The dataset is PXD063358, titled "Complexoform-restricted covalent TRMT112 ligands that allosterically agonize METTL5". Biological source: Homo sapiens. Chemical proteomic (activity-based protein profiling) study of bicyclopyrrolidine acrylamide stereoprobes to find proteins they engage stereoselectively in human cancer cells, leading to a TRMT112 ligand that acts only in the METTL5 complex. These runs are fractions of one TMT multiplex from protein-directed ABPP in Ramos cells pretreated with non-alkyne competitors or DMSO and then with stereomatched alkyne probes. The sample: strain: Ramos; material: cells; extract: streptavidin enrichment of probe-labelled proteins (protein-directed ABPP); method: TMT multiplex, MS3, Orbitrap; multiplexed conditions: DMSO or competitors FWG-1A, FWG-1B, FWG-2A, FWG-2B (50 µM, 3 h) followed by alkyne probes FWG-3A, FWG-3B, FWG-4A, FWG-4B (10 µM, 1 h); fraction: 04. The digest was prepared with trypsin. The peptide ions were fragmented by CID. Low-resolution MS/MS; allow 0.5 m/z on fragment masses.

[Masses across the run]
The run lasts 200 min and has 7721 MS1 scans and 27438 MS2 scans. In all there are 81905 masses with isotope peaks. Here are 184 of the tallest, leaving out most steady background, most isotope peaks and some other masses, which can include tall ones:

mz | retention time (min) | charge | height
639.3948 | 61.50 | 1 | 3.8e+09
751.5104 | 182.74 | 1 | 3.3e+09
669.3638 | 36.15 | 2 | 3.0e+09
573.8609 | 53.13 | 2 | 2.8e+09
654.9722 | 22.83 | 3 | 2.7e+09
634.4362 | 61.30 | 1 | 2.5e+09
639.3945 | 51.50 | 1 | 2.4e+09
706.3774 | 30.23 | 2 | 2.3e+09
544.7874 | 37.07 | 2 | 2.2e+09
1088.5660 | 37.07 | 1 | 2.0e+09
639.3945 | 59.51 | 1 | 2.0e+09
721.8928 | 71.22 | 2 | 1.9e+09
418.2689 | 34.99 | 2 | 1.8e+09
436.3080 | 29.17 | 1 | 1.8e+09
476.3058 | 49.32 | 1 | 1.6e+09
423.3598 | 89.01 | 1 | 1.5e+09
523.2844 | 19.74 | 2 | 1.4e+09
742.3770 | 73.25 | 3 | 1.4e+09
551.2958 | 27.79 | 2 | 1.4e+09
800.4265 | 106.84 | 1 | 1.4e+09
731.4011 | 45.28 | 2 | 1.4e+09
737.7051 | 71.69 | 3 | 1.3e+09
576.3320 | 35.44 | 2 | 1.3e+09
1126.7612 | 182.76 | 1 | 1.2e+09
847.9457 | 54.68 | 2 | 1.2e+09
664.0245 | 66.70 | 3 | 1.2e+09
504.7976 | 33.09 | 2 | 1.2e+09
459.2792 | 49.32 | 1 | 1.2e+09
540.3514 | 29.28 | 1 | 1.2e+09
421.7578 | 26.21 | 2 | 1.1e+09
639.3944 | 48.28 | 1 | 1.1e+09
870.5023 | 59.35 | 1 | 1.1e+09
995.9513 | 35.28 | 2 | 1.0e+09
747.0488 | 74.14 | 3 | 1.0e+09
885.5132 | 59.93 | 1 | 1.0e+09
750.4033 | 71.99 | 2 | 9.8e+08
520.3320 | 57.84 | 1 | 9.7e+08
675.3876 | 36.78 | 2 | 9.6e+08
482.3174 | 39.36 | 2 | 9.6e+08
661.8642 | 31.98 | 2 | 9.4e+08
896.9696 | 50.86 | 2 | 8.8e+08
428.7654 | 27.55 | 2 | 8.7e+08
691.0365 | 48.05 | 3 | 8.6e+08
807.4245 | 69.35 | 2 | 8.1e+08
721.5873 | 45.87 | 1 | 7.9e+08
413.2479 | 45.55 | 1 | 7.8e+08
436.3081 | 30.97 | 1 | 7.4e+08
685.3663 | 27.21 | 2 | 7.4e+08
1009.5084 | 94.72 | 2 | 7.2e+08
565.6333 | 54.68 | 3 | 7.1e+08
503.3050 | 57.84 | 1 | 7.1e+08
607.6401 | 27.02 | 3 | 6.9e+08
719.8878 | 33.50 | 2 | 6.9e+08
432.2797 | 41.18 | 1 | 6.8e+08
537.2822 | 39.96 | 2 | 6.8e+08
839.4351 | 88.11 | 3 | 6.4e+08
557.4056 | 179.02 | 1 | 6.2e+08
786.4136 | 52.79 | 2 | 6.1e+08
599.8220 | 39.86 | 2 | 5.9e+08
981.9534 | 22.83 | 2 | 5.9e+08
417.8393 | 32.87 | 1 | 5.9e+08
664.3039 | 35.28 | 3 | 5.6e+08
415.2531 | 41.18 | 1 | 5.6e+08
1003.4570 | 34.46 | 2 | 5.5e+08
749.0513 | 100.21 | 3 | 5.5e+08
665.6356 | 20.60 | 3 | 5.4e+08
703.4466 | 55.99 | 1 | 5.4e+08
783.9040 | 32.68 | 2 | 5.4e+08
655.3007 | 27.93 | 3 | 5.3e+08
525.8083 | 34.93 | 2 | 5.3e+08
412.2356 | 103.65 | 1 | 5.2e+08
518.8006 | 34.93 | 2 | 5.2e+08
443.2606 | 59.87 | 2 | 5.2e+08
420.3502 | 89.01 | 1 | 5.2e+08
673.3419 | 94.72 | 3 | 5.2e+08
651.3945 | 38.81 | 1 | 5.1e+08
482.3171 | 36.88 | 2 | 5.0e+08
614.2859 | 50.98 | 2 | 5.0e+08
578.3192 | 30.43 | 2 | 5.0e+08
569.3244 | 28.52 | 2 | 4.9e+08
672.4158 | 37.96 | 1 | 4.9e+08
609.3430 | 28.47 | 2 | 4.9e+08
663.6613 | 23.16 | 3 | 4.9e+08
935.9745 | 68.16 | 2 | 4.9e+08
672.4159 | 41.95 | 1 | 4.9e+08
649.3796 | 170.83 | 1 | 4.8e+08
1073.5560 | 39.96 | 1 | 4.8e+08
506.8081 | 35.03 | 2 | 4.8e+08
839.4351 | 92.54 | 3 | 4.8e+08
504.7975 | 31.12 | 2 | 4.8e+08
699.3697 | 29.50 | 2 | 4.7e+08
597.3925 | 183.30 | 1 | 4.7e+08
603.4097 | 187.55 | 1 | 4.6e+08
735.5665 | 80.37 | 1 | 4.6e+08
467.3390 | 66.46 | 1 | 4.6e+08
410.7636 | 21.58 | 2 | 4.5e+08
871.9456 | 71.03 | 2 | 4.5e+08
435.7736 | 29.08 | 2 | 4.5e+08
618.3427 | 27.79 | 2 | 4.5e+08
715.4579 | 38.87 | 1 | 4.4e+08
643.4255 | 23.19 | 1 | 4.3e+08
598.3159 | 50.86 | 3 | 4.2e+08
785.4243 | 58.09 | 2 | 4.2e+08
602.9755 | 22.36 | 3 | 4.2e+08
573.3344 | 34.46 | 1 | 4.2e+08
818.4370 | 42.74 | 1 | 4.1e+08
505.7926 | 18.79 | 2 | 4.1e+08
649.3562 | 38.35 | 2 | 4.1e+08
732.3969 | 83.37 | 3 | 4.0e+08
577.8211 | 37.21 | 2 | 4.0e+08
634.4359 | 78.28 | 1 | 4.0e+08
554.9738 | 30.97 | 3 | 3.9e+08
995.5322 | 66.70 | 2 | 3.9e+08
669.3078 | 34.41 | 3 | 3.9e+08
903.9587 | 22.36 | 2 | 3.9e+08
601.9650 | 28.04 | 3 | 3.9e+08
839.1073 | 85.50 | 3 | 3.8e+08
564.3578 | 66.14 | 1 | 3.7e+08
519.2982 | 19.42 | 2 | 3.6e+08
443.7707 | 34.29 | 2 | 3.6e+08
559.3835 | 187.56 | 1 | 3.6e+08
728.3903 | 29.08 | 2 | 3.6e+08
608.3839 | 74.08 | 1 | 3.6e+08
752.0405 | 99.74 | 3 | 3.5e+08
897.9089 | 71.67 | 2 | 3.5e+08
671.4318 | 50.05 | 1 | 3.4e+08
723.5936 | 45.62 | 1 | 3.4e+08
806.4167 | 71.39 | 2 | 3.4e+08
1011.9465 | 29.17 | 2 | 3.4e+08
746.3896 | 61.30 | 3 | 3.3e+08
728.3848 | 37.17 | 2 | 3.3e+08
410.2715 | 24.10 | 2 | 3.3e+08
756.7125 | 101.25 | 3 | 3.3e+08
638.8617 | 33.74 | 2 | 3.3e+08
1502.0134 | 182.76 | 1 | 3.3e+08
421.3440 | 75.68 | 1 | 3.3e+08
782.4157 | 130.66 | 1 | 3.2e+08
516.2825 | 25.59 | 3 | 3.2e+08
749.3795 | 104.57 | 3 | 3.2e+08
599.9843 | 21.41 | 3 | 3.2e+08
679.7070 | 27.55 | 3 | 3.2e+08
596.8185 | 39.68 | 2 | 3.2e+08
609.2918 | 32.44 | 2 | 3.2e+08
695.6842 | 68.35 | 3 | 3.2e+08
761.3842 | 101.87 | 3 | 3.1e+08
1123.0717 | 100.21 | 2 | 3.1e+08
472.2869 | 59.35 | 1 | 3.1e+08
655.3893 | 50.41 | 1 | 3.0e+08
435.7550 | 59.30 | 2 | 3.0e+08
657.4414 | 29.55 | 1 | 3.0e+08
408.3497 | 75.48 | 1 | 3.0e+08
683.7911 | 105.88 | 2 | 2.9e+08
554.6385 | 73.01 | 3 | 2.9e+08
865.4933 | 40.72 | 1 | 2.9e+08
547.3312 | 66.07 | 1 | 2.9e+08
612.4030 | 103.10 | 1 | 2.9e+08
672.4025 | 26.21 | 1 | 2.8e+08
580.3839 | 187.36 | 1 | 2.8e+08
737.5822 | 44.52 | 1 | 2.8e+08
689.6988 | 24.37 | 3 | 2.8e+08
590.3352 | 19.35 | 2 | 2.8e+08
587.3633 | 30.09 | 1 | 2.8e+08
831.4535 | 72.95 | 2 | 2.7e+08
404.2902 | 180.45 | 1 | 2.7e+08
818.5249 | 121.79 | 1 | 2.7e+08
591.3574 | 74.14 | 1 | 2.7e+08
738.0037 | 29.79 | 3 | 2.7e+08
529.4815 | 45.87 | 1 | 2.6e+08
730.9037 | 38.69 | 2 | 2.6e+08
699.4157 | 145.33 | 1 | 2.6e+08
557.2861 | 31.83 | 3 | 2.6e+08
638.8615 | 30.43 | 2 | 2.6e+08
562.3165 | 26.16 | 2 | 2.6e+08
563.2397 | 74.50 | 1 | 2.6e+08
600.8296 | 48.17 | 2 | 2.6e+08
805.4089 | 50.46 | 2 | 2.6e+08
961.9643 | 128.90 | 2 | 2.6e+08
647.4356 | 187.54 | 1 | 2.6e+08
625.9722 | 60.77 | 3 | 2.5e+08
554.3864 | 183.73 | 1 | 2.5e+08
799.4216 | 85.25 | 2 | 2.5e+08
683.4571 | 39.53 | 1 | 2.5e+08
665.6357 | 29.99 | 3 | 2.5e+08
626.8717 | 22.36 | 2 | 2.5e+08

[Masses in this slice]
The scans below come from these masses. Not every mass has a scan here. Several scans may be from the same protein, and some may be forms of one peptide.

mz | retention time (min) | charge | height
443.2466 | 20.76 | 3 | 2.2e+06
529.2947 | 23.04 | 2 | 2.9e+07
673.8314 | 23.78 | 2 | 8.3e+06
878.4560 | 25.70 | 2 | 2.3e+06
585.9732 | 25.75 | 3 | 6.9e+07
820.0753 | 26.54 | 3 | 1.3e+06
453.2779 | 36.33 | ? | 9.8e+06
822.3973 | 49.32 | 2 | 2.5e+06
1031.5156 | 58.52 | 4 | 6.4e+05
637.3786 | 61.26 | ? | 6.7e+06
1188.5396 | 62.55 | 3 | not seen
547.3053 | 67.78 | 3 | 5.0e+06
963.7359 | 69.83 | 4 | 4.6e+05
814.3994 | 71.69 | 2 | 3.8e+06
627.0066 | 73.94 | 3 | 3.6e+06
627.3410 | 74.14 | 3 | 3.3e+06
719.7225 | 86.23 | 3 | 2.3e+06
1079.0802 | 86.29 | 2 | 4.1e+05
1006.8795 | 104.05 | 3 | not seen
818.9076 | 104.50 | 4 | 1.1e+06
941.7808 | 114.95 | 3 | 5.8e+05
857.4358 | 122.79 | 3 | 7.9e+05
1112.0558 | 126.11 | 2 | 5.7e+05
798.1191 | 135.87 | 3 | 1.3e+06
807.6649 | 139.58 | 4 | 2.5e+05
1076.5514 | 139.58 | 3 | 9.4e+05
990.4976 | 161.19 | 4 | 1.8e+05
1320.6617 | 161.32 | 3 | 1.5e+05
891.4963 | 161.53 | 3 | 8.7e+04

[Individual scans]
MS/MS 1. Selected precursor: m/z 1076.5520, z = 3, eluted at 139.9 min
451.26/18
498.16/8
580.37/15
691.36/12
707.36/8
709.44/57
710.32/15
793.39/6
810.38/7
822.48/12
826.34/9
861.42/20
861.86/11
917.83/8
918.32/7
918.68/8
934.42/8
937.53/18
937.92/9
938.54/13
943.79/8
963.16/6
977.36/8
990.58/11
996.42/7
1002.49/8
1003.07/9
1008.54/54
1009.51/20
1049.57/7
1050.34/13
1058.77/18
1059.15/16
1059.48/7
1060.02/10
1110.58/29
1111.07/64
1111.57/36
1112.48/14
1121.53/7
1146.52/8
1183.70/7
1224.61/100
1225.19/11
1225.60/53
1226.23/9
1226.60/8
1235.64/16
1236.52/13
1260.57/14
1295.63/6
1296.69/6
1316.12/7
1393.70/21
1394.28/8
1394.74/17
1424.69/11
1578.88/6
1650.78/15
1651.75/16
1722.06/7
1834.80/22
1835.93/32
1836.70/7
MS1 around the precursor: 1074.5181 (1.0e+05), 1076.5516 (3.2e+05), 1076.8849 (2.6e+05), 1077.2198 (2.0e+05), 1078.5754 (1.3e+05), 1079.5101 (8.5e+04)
Ions assigned:
451.26 → y1
580.37 → y2
709.44 → y3
822.48 → y4
937.53 → y5
1008.54 → y6
1121.53 → y7
1235.64 → y8
1393.70 → y10
1002.49 → y16(2+)
1059.15 → y17(2+)
707.36 → b4
1111.57 → b7
1224.61 → b8
1650.78 → b12
861.42 → b13(2+)
1834.80 → b14
917.83 → b14(2+)
1110.58 → b18(2+)
1146.52 → b19(2+)
691.36 → y3-H2O
990.58 → y6-H2O
826.34 → b12(2+) or a5
710.32 → y3 isotope
1009.51 → y6 isotope
1112.48 → b7 isotope
1236.52 → y8 isotope
1651.75 → b12 isotope
Top candidate: (tmtpro)-AESDFEQLPDDVAISANIADIEEK(tmtpro)
P(correct): 0.99
Other candidates: none found

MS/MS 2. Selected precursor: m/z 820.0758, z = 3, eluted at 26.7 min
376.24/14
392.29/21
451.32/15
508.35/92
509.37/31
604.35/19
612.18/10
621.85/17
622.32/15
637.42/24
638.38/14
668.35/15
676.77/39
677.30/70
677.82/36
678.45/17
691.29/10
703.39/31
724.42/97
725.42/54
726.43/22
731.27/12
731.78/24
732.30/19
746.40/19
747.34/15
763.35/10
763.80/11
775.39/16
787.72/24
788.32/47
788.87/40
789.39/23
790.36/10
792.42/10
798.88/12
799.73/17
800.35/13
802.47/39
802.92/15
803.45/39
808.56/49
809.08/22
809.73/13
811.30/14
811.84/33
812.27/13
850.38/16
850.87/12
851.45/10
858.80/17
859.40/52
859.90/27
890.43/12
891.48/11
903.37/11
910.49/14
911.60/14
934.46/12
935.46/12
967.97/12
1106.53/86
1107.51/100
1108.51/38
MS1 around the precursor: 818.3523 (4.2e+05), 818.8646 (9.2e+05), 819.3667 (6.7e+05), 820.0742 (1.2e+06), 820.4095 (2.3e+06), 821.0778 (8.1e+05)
Ions assigned:
451.32 → y1
508.35 → y2
637.42 → y3
724.42 → y4
910.49 → y6
677.30 → y11(2+)
763.35 → y13(2+)
392.29 → b1
746.40 → b4
934.46 → b6
1106.53 → b8
731.27 → b12(2+)
911.60 → b16(2+)
509.37 → y2 isotope
725.42 → y4 isotope
Top candidate: (tmtpro)-SPQESTGDPGNSSSVSEGK(tmtpro)
P(correct): 0.99
Other candidates: none found

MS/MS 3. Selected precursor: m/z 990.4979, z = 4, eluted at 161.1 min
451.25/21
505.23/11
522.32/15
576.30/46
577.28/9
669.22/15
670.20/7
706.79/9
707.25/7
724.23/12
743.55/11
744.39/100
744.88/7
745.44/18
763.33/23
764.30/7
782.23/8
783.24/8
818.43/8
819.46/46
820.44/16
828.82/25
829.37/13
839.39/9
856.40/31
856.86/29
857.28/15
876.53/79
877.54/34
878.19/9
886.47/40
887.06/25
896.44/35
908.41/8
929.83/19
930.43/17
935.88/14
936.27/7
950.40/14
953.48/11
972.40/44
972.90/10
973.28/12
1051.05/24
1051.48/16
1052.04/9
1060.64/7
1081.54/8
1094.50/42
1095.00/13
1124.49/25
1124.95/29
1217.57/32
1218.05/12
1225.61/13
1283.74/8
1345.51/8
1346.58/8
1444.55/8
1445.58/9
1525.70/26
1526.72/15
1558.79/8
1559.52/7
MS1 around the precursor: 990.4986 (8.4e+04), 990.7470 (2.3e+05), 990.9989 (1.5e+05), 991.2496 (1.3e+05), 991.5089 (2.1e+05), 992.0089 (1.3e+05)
Ions assigned:
451.25 → y1
522.32 → y2
819.46 → y5
876.53 → y6
1060.64 → y8
744.88 → y12(2+)
886.47 → y15(2+)
935.88 → y16(2+)
1051.05 → y18(2+)
1124.95 → y19(2+)
1217.57 → y20(2+)
505.23 → b2
576.30 → b3
744.39 → b5
1525.70 → b12
856.40 → b13(2+)
1094.50 → b17(2+)
577.28 → b3 isotope
820.44 → y5 isotope
877.54 → y6 isotope
1526.72 → b12 isotope
Top candidate: (tmtpro)-EAAPAPPTEEDIWFDDVDPADIEAAIGPEAAK(tmtpro)
P(correct): 0.99
Other candidates: none found

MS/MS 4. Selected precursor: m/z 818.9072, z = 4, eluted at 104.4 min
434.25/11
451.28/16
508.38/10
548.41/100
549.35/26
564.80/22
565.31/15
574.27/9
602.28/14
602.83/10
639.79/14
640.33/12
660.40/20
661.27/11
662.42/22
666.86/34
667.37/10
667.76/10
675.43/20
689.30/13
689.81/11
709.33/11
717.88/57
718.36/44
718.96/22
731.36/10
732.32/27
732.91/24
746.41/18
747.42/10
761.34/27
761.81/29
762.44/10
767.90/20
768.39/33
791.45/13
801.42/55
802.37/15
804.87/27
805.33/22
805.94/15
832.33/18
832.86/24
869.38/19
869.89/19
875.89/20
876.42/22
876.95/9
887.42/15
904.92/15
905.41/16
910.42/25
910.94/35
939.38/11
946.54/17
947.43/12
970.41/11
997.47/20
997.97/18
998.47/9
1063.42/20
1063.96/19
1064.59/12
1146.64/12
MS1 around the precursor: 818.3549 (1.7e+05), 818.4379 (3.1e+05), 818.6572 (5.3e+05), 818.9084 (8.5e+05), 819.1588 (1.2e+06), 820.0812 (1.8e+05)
Ions assigned:
451.28 → y1
548.41 → y2
662.42 → y3
791.45 → y4
717.88 → y11(2+)
804.87 → y13(2+)
869.38 → y14(2+)
904.92 → y15(2+)
970.41 → y16(2+)
1063.42 → y18(2+)
434.25 → b1
675.43 → b4
746.41 → b5
946.54 → b7
1146.64 → b9
666.86 → b11(2+)
767.90 → b13(2+)
875.89 → b15(2+)
997.47 → b18(2+)
549.35 → y2 isotope
747.42 → b5 isotope
947.43 → b7 isotope
Top candidate: (tmtpro)-EAGIAAESLGEMAESSGVSEEAAENPK(tmtpro) picked at isotope +1
P(correct): 0.99
Other candidates: none found

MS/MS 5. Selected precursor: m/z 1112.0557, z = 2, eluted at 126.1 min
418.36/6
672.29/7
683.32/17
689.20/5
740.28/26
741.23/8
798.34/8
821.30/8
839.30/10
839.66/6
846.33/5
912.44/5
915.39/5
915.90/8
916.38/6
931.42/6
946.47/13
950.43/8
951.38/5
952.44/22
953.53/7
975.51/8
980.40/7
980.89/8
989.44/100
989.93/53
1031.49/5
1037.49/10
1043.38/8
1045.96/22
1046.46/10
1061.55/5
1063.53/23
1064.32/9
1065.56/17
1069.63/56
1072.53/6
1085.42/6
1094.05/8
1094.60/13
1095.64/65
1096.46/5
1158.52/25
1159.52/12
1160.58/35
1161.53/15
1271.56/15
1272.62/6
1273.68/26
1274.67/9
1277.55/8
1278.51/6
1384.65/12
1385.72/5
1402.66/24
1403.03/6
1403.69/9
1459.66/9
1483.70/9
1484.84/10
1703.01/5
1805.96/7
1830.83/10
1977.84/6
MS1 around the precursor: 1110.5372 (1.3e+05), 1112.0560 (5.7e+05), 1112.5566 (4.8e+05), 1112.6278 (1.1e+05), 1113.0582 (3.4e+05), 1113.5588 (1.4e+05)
Ions assigned: -
Top candidate: unknown

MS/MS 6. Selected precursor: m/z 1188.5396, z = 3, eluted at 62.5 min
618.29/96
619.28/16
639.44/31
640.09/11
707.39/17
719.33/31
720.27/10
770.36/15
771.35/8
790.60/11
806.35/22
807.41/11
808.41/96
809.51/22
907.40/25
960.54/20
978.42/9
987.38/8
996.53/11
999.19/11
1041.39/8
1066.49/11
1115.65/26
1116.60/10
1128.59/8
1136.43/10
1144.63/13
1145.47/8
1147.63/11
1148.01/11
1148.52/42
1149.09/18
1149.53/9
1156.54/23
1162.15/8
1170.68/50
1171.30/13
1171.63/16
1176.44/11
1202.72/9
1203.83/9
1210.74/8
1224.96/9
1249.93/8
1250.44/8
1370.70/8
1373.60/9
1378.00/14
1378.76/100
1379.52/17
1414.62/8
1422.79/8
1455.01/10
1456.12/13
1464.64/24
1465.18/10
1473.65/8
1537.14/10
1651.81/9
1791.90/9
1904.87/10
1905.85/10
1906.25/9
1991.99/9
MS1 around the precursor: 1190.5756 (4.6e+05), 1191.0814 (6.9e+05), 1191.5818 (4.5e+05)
Ions assigned:
618.29 → y5
719.33 → y6
806.35 → y7
907.40 → y8
978.42 → y9
987.38 → y19(2+)
1224.96 → y24(2+)
1378.00 → y27(2+)
1537.14 → y30(2+)
707.39 → b4
808.41 → b5
1115.65 → b8
1202.72 → b9
1373.60 → b11
1791.90 → b15
1904.87 → b16
1991.99 → b17
996.53 → b17(2+)
1422.79 → b26(2+)
1473.65 → b27(2+)
619.28 → y5 isotope
720.27 → y6 isotope
807.41 → y7 isotope
809.51 → b5 isotope
1116.60 → b8 isotope
1905.85 → b16 isotope
Top candidate: (tmtpro)-SVSETPPLSGNDTDSLSC(cam)DSGSSATSTPC(cam)VSR picked at isotope +1
P(correct): 0.90
Other candidates: none found

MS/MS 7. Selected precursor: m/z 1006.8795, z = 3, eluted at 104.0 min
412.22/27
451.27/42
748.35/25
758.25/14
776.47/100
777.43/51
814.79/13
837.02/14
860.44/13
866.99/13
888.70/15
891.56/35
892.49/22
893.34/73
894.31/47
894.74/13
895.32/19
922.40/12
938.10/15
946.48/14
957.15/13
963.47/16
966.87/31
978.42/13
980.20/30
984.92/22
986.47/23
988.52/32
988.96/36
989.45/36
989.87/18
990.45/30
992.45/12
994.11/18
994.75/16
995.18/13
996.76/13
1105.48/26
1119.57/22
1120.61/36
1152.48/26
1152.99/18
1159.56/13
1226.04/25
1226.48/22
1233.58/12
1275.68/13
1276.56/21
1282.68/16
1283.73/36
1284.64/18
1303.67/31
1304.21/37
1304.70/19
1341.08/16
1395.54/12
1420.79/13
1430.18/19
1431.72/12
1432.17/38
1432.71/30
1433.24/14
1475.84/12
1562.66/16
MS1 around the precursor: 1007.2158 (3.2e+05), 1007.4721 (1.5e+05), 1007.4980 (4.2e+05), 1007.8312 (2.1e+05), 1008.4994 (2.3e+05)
Ions assigned:
451.27 → y1
996.76 → y3
837.02 → y9(2+)
893.34 → y10(2+)
748.35 → b4
1105.48 → b7
1233.58 → b8
1475.84 → b10
1562.66 → b11
1275.68 → b17-H2O(2+)
Top candidate: (tmtpro)-ESLNLEDQIESDESELK(tmtpro)K(tmtpro)
P(correct): 0.99
Other candidates: none found

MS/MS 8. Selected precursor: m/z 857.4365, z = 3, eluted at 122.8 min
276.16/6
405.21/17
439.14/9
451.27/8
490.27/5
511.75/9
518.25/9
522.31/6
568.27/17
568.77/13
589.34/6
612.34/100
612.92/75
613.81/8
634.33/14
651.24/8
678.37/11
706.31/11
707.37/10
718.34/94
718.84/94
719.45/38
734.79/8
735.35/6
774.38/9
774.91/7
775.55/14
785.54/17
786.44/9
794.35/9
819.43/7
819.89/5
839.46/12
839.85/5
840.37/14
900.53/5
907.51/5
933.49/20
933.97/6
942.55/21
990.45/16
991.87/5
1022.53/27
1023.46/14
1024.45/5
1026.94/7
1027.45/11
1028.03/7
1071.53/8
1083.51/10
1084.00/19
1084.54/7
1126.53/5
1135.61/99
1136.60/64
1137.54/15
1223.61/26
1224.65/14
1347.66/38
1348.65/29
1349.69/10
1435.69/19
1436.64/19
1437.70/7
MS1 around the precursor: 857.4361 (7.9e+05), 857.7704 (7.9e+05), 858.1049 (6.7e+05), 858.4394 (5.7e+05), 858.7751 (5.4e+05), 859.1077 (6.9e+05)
Ions assigned:
276.16 → y2
405.21 → y3
518.25 → y4
589.34 → y5
785.54 → y7
900.53 → y8
1126.53 → y10
1223.61 → y11
612.34 → y11(2+)
1435.69 → y13
718.84 → y13(2+)
774.91 → y14(2+)
634.33 → b3
794.35 → b4
907.51 → b5
1022.53 → b6
511.75 → b6(2+)
1135.61 → b7
568.27 → b7(2+)
1347.66 → b9
1027.45 → b16(2+)
1084.00 → b17(2+)
786.44 → y7 isotope
1023.46 → b6 isotope
1136.60 → b7 isotope
1224.65 → y11 isotope
1348.65 → b9 isotope
1436.64 → y13 isotope
Top candidate: (tmtpro)-SELC(cam)LDLPDPPEDPVALETR
P(correct): 0.99
Other candidates: none found

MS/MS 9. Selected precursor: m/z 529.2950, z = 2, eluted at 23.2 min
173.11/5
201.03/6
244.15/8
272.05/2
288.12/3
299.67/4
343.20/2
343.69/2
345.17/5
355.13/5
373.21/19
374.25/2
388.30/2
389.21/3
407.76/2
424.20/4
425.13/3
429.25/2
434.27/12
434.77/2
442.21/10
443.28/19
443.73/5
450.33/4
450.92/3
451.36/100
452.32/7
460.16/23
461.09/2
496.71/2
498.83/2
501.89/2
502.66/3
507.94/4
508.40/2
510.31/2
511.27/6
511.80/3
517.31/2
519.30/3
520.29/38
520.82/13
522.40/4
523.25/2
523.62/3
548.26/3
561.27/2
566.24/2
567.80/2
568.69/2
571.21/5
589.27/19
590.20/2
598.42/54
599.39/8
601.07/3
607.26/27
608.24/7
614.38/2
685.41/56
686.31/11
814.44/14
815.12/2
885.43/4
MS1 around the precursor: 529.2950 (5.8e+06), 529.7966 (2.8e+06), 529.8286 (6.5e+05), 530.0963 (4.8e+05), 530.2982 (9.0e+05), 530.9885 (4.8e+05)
Ions assigned:
451.36 → y1
598.42 → y2
685.41 → y3
814.44 → y4
407.76 → y4(2+)
885.43 → y5
443.28 → y5(2+)
173.11 → b2
244.15 → b3
373.21 → b4
460.16 → b5
607.26 → b6
355.13 → b4-H2O
442.21 → b5-H2O
589.27 → b6-H2O
345.17 → a4
434.27 → y1-NH3 or y5-H2O(2+)
520.29 → parent-H2O(2+)
374.25 → b4 isotope
452.32 → y1 isotope
461.09 → b5 isotope
590.20 → b6-H2O isotope
599.39 → y2 isotope
608.24 → b6 isotope
686.31 → y3 isotope
Top candidate: TAAESFK(tmtpro)
P(correct): 0.98
Other candidates: none found

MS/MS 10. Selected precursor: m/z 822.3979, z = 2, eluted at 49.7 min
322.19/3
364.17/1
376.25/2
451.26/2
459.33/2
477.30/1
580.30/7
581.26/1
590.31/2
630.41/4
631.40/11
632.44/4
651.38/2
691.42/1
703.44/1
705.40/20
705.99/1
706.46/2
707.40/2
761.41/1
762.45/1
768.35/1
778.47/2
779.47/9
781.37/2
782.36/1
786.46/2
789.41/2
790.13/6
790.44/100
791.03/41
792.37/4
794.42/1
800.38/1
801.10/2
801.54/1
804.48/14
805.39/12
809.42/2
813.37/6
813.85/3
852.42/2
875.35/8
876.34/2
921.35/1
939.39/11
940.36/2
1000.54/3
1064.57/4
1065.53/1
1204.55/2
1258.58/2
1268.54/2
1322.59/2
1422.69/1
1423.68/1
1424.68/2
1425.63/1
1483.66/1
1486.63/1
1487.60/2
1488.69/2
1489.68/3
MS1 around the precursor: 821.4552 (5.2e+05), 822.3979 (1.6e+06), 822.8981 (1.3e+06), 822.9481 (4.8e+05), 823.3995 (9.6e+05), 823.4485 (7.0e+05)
Ions assigned:
322.19 → y2
451.26 → y3
580.30 → y4
792.37 → y6
939.39 → y7
376.25 → b1
705.40 → b4
852.42 → b5
1064.57 → b7
1322.59 → b9
813.37 → parent-H2O(2+)
581.26 → y4 isotope
940.36 → y7 isotope
1065.53 → b7 isotope
Top candidate: (tmtpro)-ATLDM(ox)PDEEFR
P(correct): 0.99
Other candidates: none found

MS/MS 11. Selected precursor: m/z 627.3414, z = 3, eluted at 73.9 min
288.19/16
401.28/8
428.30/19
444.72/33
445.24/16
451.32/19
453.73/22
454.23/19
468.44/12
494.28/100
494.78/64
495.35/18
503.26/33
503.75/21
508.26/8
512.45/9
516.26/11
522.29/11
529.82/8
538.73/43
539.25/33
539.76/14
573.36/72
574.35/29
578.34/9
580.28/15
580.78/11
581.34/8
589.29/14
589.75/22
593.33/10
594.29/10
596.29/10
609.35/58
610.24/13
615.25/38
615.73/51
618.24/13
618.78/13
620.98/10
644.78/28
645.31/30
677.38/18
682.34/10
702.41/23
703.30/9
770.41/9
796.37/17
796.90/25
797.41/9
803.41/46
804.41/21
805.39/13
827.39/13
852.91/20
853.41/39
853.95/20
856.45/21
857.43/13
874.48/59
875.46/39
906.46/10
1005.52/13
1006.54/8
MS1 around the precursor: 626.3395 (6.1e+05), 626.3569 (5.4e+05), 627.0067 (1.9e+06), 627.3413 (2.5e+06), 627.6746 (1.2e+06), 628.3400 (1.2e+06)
Ions assigned:
288.19 → y2
401.28 → y3
516.26 → y4
573.36 → y5
702.41 → y6
803.41 → y7
874.48 → y8
578.34 → b3
677.38 → b4
906.46 → b6
1005.52 → b7
503.26 → b7(2+)
538.73 → b8(2+)
589.29 → b9(2+)
682.34 → b11(2+)
796.37 → b13(2+)
853.41 → b14(2+)
494.28 → b7-H2O(2+)
529.82 → b8-H2O(2+)
574.35 → y5 isotope
703.30 → y6 isotope
804.41 → y7 isotope
875.46 → y8 isotope
1006.54 → b7 isotope
Top candidate: (tmtpro)-DASVQTVATEGDLLR picked at isotope +1
P(correct): 0.99
Other candidates: none found

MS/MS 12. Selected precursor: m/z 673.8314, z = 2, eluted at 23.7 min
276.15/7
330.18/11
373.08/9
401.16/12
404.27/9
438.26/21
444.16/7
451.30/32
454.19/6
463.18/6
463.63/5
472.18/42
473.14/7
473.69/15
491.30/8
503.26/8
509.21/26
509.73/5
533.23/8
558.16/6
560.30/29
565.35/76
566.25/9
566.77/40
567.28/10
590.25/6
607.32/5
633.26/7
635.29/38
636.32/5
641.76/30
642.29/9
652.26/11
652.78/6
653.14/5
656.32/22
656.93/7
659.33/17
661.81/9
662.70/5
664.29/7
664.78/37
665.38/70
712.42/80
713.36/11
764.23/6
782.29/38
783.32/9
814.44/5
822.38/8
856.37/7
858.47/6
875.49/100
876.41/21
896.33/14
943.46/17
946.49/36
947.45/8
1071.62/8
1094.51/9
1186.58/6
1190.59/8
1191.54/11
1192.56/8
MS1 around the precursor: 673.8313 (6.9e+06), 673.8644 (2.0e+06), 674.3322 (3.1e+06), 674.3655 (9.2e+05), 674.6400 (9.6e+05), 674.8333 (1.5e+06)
Ions assigned:
451.30 → y1
565.35 → y2
712.42 → y3
875.49 → y4
438.26 → y4(2+)
946.49 → y5
473.69 → y5(2+)
509.21 → y6(2+)
566.77 → y7(2+)
330.18 → b3
401.16 → b4
472.18 → b5
635.29 → b6
782.29 → b7
896.33 → b8
858.47 → y4-NH3
454.19 → b5-H2O
764.23 → b7-H2O
444.16 → a5
664.78 → parent-H2O(2+)
473.14 → b5 isotope
566.25 → y2 isotope
636.32 → b6 isotope
713.36 → y3 isotope
783.32 → b7 isotope
876.41 → y4 isotope
947.45 → y5 isotope
Top candidate: DVDAAYM(ox)NK(tmtpro)
P(correct): 0.99
Other candidates: none found

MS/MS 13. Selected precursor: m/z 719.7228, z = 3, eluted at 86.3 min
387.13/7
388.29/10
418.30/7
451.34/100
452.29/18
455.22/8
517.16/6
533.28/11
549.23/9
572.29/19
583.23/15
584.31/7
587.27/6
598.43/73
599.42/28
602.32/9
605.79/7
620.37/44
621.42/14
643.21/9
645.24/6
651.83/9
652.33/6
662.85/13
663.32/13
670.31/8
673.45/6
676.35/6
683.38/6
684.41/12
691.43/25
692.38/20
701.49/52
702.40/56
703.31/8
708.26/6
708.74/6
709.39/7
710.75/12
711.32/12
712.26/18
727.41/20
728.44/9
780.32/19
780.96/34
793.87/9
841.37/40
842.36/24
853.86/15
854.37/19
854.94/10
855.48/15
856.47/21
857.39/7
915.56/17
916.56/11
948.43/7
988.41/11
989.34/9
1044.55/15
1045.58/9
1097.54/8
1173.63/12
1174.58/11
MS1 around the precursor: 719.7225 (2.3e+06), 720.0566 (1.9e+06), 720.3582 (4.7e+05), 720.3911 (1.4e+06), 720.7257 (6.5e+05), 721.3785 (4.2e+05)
Ions assigned:
451.34 → y1
598.43 → y2
727.41 → y3
856.47 → y4
418.30 → b1
533.28 → b2
620.37 → b3
915.56 → b6
1044.55 → b7
1173.63 → b8
587.27 → b8(2+)
651.83 → b9(2+)
780.32 → b11(2+)
853.86 → b12(2+)
709.39 → y3-H2O
602.32 → b3-H2O
701.49 → b4-H2O
691.43 → a4
452.29 → y1 isotope
599.42 → y2 isotope
621.42 → b3 isotope
728.44 → y3 isotope
857.39 → y4 isotope
916.56 → b6 isotope
1045.58 → b7 isotope
1174.58 → b8 isotope
Top candidate: (tmtpro)-LDSVPVEEQEEFK(tmtpro)
P(correct): 0.99
Other candidates: none found

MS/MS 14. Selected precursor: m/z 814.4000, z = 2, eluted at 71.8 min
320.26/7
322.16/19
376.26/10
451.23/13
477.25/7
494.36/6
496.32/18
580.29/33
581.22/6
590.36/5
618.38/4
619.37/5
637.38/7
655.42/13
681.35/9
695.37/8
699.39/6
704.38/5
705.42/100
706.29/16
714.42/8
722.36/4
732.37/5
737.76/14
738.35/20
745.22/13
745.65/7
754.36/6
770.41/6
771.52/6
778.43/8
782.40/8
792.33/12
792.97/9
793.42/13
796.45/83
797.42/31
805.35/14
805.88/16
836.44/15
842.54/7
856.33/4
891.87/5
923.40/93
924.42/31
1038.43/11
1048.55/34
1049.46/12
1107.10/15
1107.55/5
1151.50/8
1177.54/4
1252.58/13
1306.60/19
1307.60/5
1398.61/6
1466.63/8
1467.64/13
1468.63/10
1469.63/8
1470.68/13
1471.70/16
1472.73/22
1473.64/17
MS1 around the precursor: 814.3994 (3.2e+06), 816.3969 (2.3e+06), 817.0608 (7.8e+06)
Against scan 10, the neutral mass is about 16.00 Da lighter. The peaks in common include scan 10's b1, b4, y2, y3, y4 and y6. Shifted by that mass: that scan's b5 to 836.44, b7 to 1048.55, b9 to 1306.60, y7 to 923.40.
Ions assigned:
322.16 → y2
451.23 → y3
580.29 → y4
695.37 → y5
792.33 → y6
923.40 → y7
1038.43 → y8
1151.50 → y9
1252.58 → y10
376.26 → b1
477.25 → b2
590.36 → b3
705.42 → b4
836.44 → b5
1048.55 → b7
1177.54 → b8
1306.60 → b9
805.35 → parent-H2O(2+)
581.22 → y4 isotope
706.29 → b4 isotope
924.42 → y7 isotope
1049.46 → b7 isotope
1307.60 → b9 isotope
Top candidate: (tmtpro)-ATLDMPDEEFR
P(correct): 0.99
Other candidates: none found

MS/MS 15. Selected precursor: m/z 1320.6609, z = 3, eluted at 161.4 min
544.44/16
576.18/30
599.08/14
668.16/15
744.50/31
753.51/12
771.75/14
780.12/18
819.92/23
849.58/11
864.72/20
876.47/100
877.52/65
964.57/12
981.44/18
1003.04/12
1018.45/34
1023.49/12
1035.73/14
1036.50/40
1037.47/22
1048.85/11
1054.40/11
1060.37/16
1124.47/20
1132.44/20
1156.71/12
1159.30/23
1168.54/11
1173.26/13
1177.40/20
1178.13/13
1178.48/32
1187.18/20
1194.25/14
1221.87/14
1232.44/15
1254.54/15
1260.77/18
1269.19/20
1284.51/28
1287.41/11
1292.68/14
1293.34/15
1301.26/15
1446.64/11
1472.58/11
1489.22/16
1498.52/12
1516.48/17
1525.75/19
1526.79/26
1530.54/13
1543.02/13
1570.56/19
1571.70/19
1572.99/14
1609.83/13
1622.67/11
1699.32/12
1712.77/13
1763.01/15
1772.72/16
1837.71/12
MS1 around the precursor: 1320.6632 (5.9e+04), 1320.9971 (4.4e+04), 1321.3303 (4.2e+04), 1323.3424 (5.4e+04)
Ions assigned:
876.47 → y6
1260.77 → y10
1124.47 → y19(2+)
576.18 → b3
744.50 → b5
1168.54 → b9
1525.75 → b12
877.52 → y6 isotope
Top candidate: (tmtpro)-EAAPAPPTEEDIWFDDVDPADIEAAIGPEAAK(tmtpro) picked at isotope +1
P(correct): 0.90
Other candidates: none found

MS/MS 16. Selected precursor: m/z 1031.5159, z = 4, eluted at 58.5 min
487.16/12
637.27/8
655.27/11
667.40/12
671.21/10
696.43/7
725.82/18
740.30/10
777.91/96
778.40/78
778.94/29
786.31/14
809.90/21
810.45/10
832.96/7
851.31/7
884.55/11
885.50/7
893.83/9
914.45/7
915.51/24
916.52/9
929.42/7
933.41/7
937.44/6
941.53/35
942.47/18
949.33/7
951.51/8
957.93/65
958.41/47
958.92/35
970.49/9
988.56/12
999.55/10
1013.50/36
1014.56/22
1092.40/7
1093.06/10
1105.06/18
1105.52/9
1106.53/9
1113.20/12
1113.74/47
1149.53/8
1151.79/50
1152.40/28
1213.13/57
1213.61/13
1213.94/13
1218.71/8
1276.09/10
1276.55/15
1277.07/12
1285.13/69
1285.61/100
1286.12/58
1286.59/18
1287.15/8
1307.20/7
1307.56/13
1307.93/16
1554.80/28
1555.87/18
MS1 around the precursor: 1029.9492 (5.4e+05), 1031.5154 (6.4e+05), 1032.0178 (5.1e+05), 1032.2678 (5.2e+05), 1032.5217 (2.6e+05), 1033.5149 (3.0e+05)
Ions assigned:
487.16 → y5
671.21 → y7
786.31 → y8
1218.71 → y9
1554.80 → y13
777.91 → y13(2+)
970.49 → y17(2+)
1105.06 → y20(2+)
1149.53 → b7
725.82 → b10(2+)
809.90 → b12(2+)
893.83 → b14(2+)
957.93 → b16(2+)
1092.40 → b19(2+)
1285.61 → b23(2+)
1151.79 → b29(3+)
1213.13 → b31(3+)
1307.56 → b34(3+)
1276.09 → b23-H2O(2+)
1555.87 → y13 isotope
Top candidate: (tmtpro)-DRAEEPM(ox)ATEPAPAGAPGDLGSQPPAAK(tmtpro)DPSPSVQG
P(correct): 0.90
Other candidates: none found

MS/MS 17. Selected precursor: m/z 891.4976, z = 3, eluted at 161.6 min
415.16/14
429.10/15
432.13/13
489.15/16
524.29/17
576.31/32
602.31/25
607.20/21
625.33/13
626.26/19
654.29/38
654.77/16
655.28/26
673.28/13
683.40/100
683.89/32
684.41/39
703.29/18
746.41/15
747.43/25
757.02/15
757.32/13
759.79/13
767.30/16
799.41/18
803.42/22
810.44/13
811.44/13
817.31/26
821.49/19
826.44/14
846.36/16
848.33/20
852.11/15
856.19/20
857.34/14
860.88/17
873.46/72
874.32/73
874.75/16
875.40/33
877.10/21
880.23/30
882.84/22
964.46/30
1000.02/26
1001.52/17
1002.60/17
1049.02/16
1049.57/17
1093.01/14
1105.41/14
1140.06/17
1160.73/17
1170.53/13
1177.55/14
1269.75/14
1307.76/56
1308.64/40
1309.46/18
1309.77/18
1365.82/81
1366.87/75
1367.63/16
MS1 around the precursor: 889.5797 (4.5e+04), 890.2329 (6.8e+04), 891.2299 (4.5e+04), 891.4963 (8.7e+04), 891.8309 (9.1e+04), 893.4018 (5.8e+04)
Ions assigned:
432.13 → y4
576.31 → y6
817.31 → y9
1001.52 → y11
1365.82 → y15
683.40 → y15(2+)
757.02 → y16(2+)
602.31 → b3
1160.73 → b9
1307.76 → b10
1000.02 → b18(2+)
1049.57 → b19(2+)
1177.55 → b22(2+)
415.16 → y4-NH3
799.41 → y9-H2O
489.15 → y5 or b2
746.41 → y8 or b5
964.46 → y20(2+) or b17(2+)
1093.01 → y23(2+) or b20(2+)
1308.64 → b10 isotope
1366.87 → y15 isotope
Top candidate: (tmtpro)-ALLGSM(ox)PGLM(ox)PPGLLAAAVSGLGSR
P(correct): 0.90
Other candidates: none found

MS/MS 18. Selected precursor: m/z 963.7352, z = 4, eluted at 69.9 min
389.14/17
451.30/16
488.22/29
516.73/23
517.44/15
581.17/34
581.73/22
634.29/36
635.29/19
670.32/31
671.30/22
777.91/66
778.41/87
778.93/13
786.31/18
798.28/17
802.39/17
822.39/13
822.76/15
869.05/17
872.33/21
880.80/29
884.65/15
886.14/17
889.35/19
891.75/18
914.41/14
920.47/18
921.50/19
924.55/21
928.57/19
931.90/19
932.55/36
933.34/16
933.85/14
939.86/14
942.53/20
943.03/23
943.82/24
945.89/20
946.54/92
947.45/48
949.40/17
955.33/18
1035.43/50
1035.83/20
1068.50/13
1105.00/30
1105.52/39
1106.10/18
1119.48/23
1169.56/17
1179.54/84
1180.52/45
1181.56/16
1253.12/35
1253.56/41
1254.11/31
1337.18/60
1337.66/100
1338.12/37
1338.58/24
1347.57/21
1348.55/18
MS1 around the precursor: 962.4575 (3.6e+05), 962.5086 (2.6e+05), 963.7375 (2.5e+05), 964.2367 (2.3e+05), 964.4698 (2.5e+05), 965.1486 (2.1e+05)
Relative to scan 16, the neutral mass is about 271.12 Da lighter. Recurring here: that scan's y8, y13(2+) and y20(2+).
Ions assigned:
786.31 → y8
777.91 → y13(2+)
1105.52 → y20(2+)
1169.56 → y22(2+)
1253.56 → y24(2+)
1337.66 → y26(2+)
634.29 → b3
949.40 → b6
1179.54 → b8
1347.57 → b10
921.50 → a6
635.29 → b3 isotope
1180.52 → b8 isotope
1348.55 → b10 isotope
Top candidate: (tmtpro)-AEEPM(ox)ATEPAPAGAPGDLGSQPPAAK(tmtpro)DPSPSVQG
P(correct): 0.90
Other candidates: none found

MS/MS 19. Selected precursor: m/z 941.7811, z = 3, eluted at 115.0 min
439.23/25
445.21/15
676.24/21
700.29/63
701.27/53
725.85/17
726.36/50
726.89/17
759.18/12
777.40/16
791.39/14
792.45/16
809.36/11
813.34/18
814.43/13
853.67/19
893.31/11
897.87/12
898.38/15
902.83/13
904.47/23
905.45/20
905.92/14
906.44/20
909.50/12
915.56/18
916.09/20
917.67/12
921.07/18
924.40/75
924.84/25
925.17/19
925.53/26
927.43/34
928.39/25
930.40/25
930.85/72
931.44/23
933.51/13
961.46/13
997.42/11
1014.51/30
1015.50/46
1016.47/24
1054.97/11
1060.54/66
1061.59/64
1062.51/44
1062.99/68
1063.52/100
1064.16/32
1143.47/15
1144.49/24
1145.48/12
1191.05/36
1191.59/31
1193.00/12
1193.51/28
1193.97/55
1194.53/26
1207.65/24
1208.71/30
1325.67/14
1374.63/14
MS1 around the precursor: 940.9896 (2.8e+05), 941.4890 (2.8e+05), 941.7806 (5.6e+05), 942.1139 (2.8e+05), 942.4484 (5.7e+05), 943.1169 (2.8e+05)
Ions assigned:
439.23 → y3
700.29 → y5
813.34 → y6
927.43 → y7
1014.51 → y8
1143.47 → y9
676.24 → b3
791.39 → b4
904.47 → b5
961.46 → b6
1060.54 → b7
1207.65 → b8
726.36 → b10(2+)
905.92 → b13(2+)
1062.99 → b16(2+)
1193.51 → b18(2+)
933.51 → a6
928.39 → y7 isotope
Top candidate: (tmtpro)-ELEDLGVFNETEESNLNM(ox)YTR
P(correct): 0.99
Other candidates: none found

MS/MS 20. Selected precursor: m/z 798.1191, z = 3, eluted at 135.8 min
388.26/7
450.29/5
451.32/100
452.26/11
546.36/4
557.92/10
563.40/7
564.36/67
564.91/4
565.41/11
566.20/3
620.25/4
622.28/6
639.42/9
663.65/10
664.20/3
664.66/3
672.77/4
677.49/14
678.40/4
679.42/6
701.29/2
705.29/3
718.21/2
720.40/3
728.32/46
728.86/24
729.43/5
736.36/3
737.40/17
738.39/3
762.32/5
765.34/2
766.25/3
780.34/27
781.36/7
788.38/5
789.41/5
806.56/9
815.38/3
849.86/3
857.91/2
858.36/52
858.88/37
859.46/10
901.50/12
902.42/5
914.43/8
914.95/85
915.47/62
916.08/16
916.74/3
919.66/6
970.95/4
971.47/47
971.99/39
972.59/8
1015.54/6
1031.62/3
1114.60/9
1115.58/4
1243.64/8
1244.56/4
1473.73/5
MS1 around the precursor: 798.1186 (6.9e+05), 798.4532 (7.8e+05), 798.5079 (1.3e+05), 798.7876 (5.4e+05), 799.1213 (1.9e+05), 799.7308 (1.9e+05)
Ions assigned:
451.32 → y1
564.36 → y2
677.49 → y3
806.56 → y4
919.66 → y5
620.25 → b3
788.38 → b5
901.50 → b6
1015.54 → b7
1114.60 → b8
557.92 → b8(2+)
1243.64 → b9
622.28 → b9(2+)
672.77 → b10(2+)
1473.73 → b11
858.36 → b13(2+)
914.95 → b14(2+)
971.47 → b15(2+)
546.36 → y2-H2O
1031.62 → y6-NH3
728.32 → b11-H2O(2+)
737.40 → b11(2+) or y10-H2O(2+)
452.26 → y1 isotope
678.40 → y3 isotope
902.42 → b6 isotope
1115.58 → b8 isotope
1244.56 → b9 isotope
Top candidate: (tmtpro)-EADPALNVETEIEILK(tmtpro)
P(correct): 0.99
Other candidates: none found

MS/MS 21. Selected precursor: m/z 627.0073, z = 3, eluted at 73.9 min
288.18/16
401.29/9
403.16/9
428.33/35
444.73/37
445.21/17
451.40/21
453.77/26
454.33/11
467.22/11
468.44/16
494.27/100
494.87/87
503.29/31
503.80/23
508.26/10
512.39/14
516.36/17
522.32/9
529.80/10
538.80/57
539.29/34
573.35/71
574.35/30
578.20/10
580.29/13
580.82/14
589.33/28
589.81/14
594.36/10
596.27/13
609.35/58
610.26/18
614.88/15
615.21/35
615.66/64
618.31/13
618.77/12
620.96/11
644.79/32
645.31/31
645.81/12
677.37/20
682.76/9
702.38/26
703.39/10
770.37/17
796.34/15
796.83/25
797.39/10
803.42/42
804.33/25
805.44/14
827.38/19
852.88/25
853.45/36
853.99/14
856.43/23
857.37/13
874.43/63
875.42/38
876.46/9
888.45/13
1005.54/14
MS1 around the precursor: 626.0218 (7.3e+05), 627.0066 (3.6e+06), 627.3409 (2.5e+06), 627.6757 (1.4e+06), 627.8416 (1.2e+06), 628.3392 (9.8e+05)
Ions assigned:
288.18 → y2
401.29 → y3
516.36 → y4
573.35 → y5
702.38 → y6
803.42 → y7
874.43 → y8
578.20 → b3
677.37 → b4
1005.54 → b7
503.29 → b7(2+)
538.80 → b8(2+)
589.33 → b9(2+)
796.34 → b13(2+)
853.45 → b14(2+)
888.45 → b6-H2O
494.27 → b7-H2O(2+)
644.79 → b10-H2O(2+)
574.35 → y5 isotope
703.39 → y6 isotope
804.33 → y7 isotope
875.42 → y8 isotope
Top candidate: (tmtpro)-DASVQTVATEGDLLR
P(correct): 0.99
Other candidates: none found

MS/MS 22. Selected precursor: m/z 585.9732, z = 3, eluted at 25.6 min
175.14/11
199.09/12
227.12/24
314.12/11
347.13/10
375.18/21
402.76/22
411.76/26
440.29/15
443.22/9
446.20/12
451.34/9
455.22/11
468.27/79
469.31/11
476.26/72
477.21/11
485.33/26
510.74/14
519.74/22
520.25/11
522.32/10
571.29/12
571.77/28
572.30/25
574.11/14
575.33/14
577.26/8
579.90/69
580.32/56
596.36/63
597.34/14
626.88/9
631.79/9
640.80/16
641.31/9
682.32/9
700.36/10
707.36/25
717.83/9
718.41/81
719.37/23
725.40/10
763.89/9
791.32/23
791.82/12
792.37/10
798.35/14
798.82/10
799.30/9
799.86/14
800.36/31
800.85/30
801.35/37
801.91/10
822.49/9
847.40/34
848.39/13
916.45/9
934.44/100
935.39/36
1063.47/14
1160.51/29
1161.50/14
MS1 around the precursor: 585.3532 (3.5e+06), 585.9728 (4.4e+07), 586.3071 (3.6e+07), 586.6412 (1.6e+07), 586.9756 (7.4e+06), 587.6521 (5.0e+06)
Ions assigned:
175.14 → y1
375.18 → y3
476.26 → y4
718.41 → y6
847.40 → y7
934.44 → y8
1063.47 → y9
1160.51 → y10
596.36 → b2
822.49 → b4
411.76 → b4(2+)
455.22 → b5(2+)
519.74 → b6(2+)
640.80 → b8(2+)
791.32 → b11(2+)
571.29 → y5-H2O
700.36 → y6-H2O
916.45 → y8-H2O
510.74 → b6-H2O(2+)
631.79 → b8-H2O(2+)
682.32 → b9-H2O(2+)
717.83 → b10-H2O(2+)
579.90 → parent-H2O(3+)
477.21 → y4 isotope
597.34 → b2 isotope
719.37 → y6 isotope
848.39 → y7 isotope
935.39 → y8 isotope
1161.50 → y10 isotope
Top candidate: YK(tmtpro)PESEELTAER
P(correct): 0.98
Other candidates: none found

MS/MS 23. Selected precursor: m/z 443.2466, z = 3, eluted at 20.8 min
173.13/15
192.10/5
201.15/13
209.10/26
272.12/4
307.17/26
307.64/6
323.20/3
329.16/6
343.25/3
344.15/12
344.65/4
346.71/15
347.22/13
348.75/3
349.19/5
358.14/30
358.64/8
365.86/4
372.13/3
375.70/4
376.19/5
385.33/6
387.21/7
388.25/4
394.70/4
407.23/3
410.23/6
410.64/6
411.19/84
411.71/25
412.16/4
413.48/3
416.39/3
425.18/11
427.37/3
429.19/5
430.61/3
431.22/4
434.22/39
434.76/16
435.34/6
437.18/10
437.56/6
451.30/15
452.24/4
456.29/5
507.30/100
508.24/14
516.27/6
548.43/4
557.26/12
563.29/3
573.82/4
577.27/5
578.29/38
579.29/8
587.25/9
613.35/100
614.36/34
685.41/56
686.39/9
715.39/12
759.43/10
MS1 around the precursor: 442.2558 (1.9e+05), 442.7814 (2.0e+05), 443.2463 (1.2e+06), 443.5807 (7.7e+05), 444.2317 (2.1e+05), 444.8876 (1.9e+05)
Ions assigned:
387.21 → y3
516.27 → y4
613.35 → y5
375.70 → y6(2+)
411.19 → y7(2+)
507.30 → b2
578.29 → b3
715.39 → b4
358.14 → b4(2+)
508.24 → b2 isotope
579.29 → b3 isotope
614.36 → y5 isotope
Top candidate: (tmtpro)-SDAHPELVR
P(correct): 0.80
Other candidates: none of these (prob. 0.20)

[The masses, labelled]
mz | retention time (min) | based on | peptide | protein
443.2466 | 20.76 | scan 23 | (tmtpro)-SDAHPELVR (uncertain) | KANK2, if the peptide is right
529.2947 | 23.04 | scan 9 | TAAESFK(tmtpro) | P4HB
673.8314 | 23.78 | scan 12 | DVDAAYM(ox)NK(tmtpro) | KRT5 (or a close relative), a contaminant
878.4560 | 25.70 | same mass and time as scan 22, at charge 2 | YK(tmtpro)PESEELTAER | P4HB
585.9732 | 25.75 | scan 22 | YK(tmtpro)PESEELTAER | P4HB
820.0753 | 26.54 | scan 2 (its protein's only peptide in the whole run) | (tmtpro)-SPQESTGDPGNSSSVSEGK(tmtpro) | TRPS1 (rests on one peptide)
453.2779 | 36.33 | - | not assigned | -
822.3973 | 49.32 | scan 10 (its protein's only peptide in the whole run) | (tmtpro)-ATLDM(ox)PDEEFR | C8orf33 (rests on one peptide)
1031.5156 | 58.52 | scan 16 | (tmtpro)-DRAEEPM(ox)ATEPAPAGAPGDLGSQPPAAK(tmtpro)DPSPSVQG | CLUH
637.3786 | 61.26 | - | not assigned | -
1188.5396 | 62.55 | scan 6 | (tmtpro)-SVSETPPLSGNDTDSLSC(cam)DSGSSATSTPC(cam)VSR picked at isotope +1 | CDK5RAP2
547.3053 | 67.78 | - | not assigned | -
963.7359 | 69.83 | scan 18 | (tmtpro)-AEEPM(ox)ATEPAPAGAPGDLGSQPPAAK(tmtpro)DPSPSVQG | CLUH
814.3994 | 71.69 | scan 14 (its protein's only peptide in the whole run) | (tmtpro)-ATLDMPDEEFR | C8orf33 (rests on one peptide)
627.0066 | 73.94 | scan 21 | (tmtpro)-DASVQTVATEGDLLR | CDK5RAP2
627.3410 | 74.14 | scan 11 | (tmtpro)-DASVQTVATEGDLLR picked at isotope +1 | CDK5RAP2
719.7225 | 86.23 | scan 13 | (tmtpro)-LDSVPVEEQEEFK(tmtpro) | NUF2
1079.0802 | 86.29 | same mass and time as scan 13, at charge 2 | (tmtpro)-LDSVPVEEQEEFK(tmtpro) | NUF2
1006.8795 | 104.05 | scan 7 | (tmtpro)-ESLNLEDQIESDESELK(tmtpro)K(tmtpro) | NUF2
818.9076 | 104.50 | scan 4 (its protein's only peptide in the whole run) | (tmtpro)-EAGIAAESLGEMAESSGVSEEAAENPK(tmtpro) picked at isotope +1 | NSD2 (rests on one peptide)
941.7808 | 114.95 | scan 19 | (tmtpro)-ELEDLGVFNETEESNLNM(ox)YTR | ATAD2
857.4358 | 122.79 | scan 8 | (tmtpro)-SELC(cam)LDLPDPPEDPVALETR | KANK2
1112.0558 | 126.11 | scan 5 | not assigned | -
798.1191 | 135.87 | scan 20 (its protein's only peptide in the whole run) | (tmtpro)-EADPALNVETEIEILK(tmtpro) | CHEK2 (rests on one peptide)
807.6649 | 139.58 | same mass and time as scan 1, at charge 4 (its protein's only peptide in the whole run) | (tmtpro)-AESDFEQLPDDVAISANIADIEEK(tmtpro) | NCF4 (rests on one peptide)
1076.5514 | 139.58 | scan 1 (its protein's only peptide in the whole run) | (tmtpro)-AESDFEQLPDDVAISANIADIEEK(tmtpro) | NCF4 (rests on one peptide)
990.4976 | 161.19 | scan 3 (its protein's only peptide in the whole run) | (tmtpro)-EAAPAPPTEEDIWFDDVDPADIEAAIGPEAAK(tmtpro) | REXO4 (rests on one peptide)
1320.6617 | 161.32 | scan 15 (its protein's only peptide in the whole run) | (tmtpro)-EAAPAPPTEEDIWFDDVDPADIEAAIGPEAAK(tmtpro) picked at isotope +1 | REXO4 (rests on one peptide)
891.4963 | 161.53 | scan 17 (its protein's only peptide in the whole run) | (tmtpro)-ALLGSM(ox)PGLM(ox)PPGLLAAAVSGLGSR | IRF2BP1 (rests on one peptide)

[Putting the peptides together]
- Scans 6, 11 and 21: 2 peptides of CDK5 regulatory subunit-associated protein 2 (CDK5RAP2, Q96SN8). These scans cover residues 870-884 and 1680-1711 of its 1893 residues.
- Scans 7 and 13: 2 peptides of Kinetochore protein Nuf2 (NUF2, Q9BZD4). These scans cover residues 169-181 and 316-333 of its 464 residues.
- Scans 9 and 22: 2 peptides of Protein disulfide-isomerase (P4HB, P07237). These scans cover residues 277-283 and 327-338 of its 508 residues.
- Scans 16 and 18: 2 peptides of Clustered mitochondria protein homolog (CLUH, O75153). These scans cover residues 1274-1309 of its 1309 residues.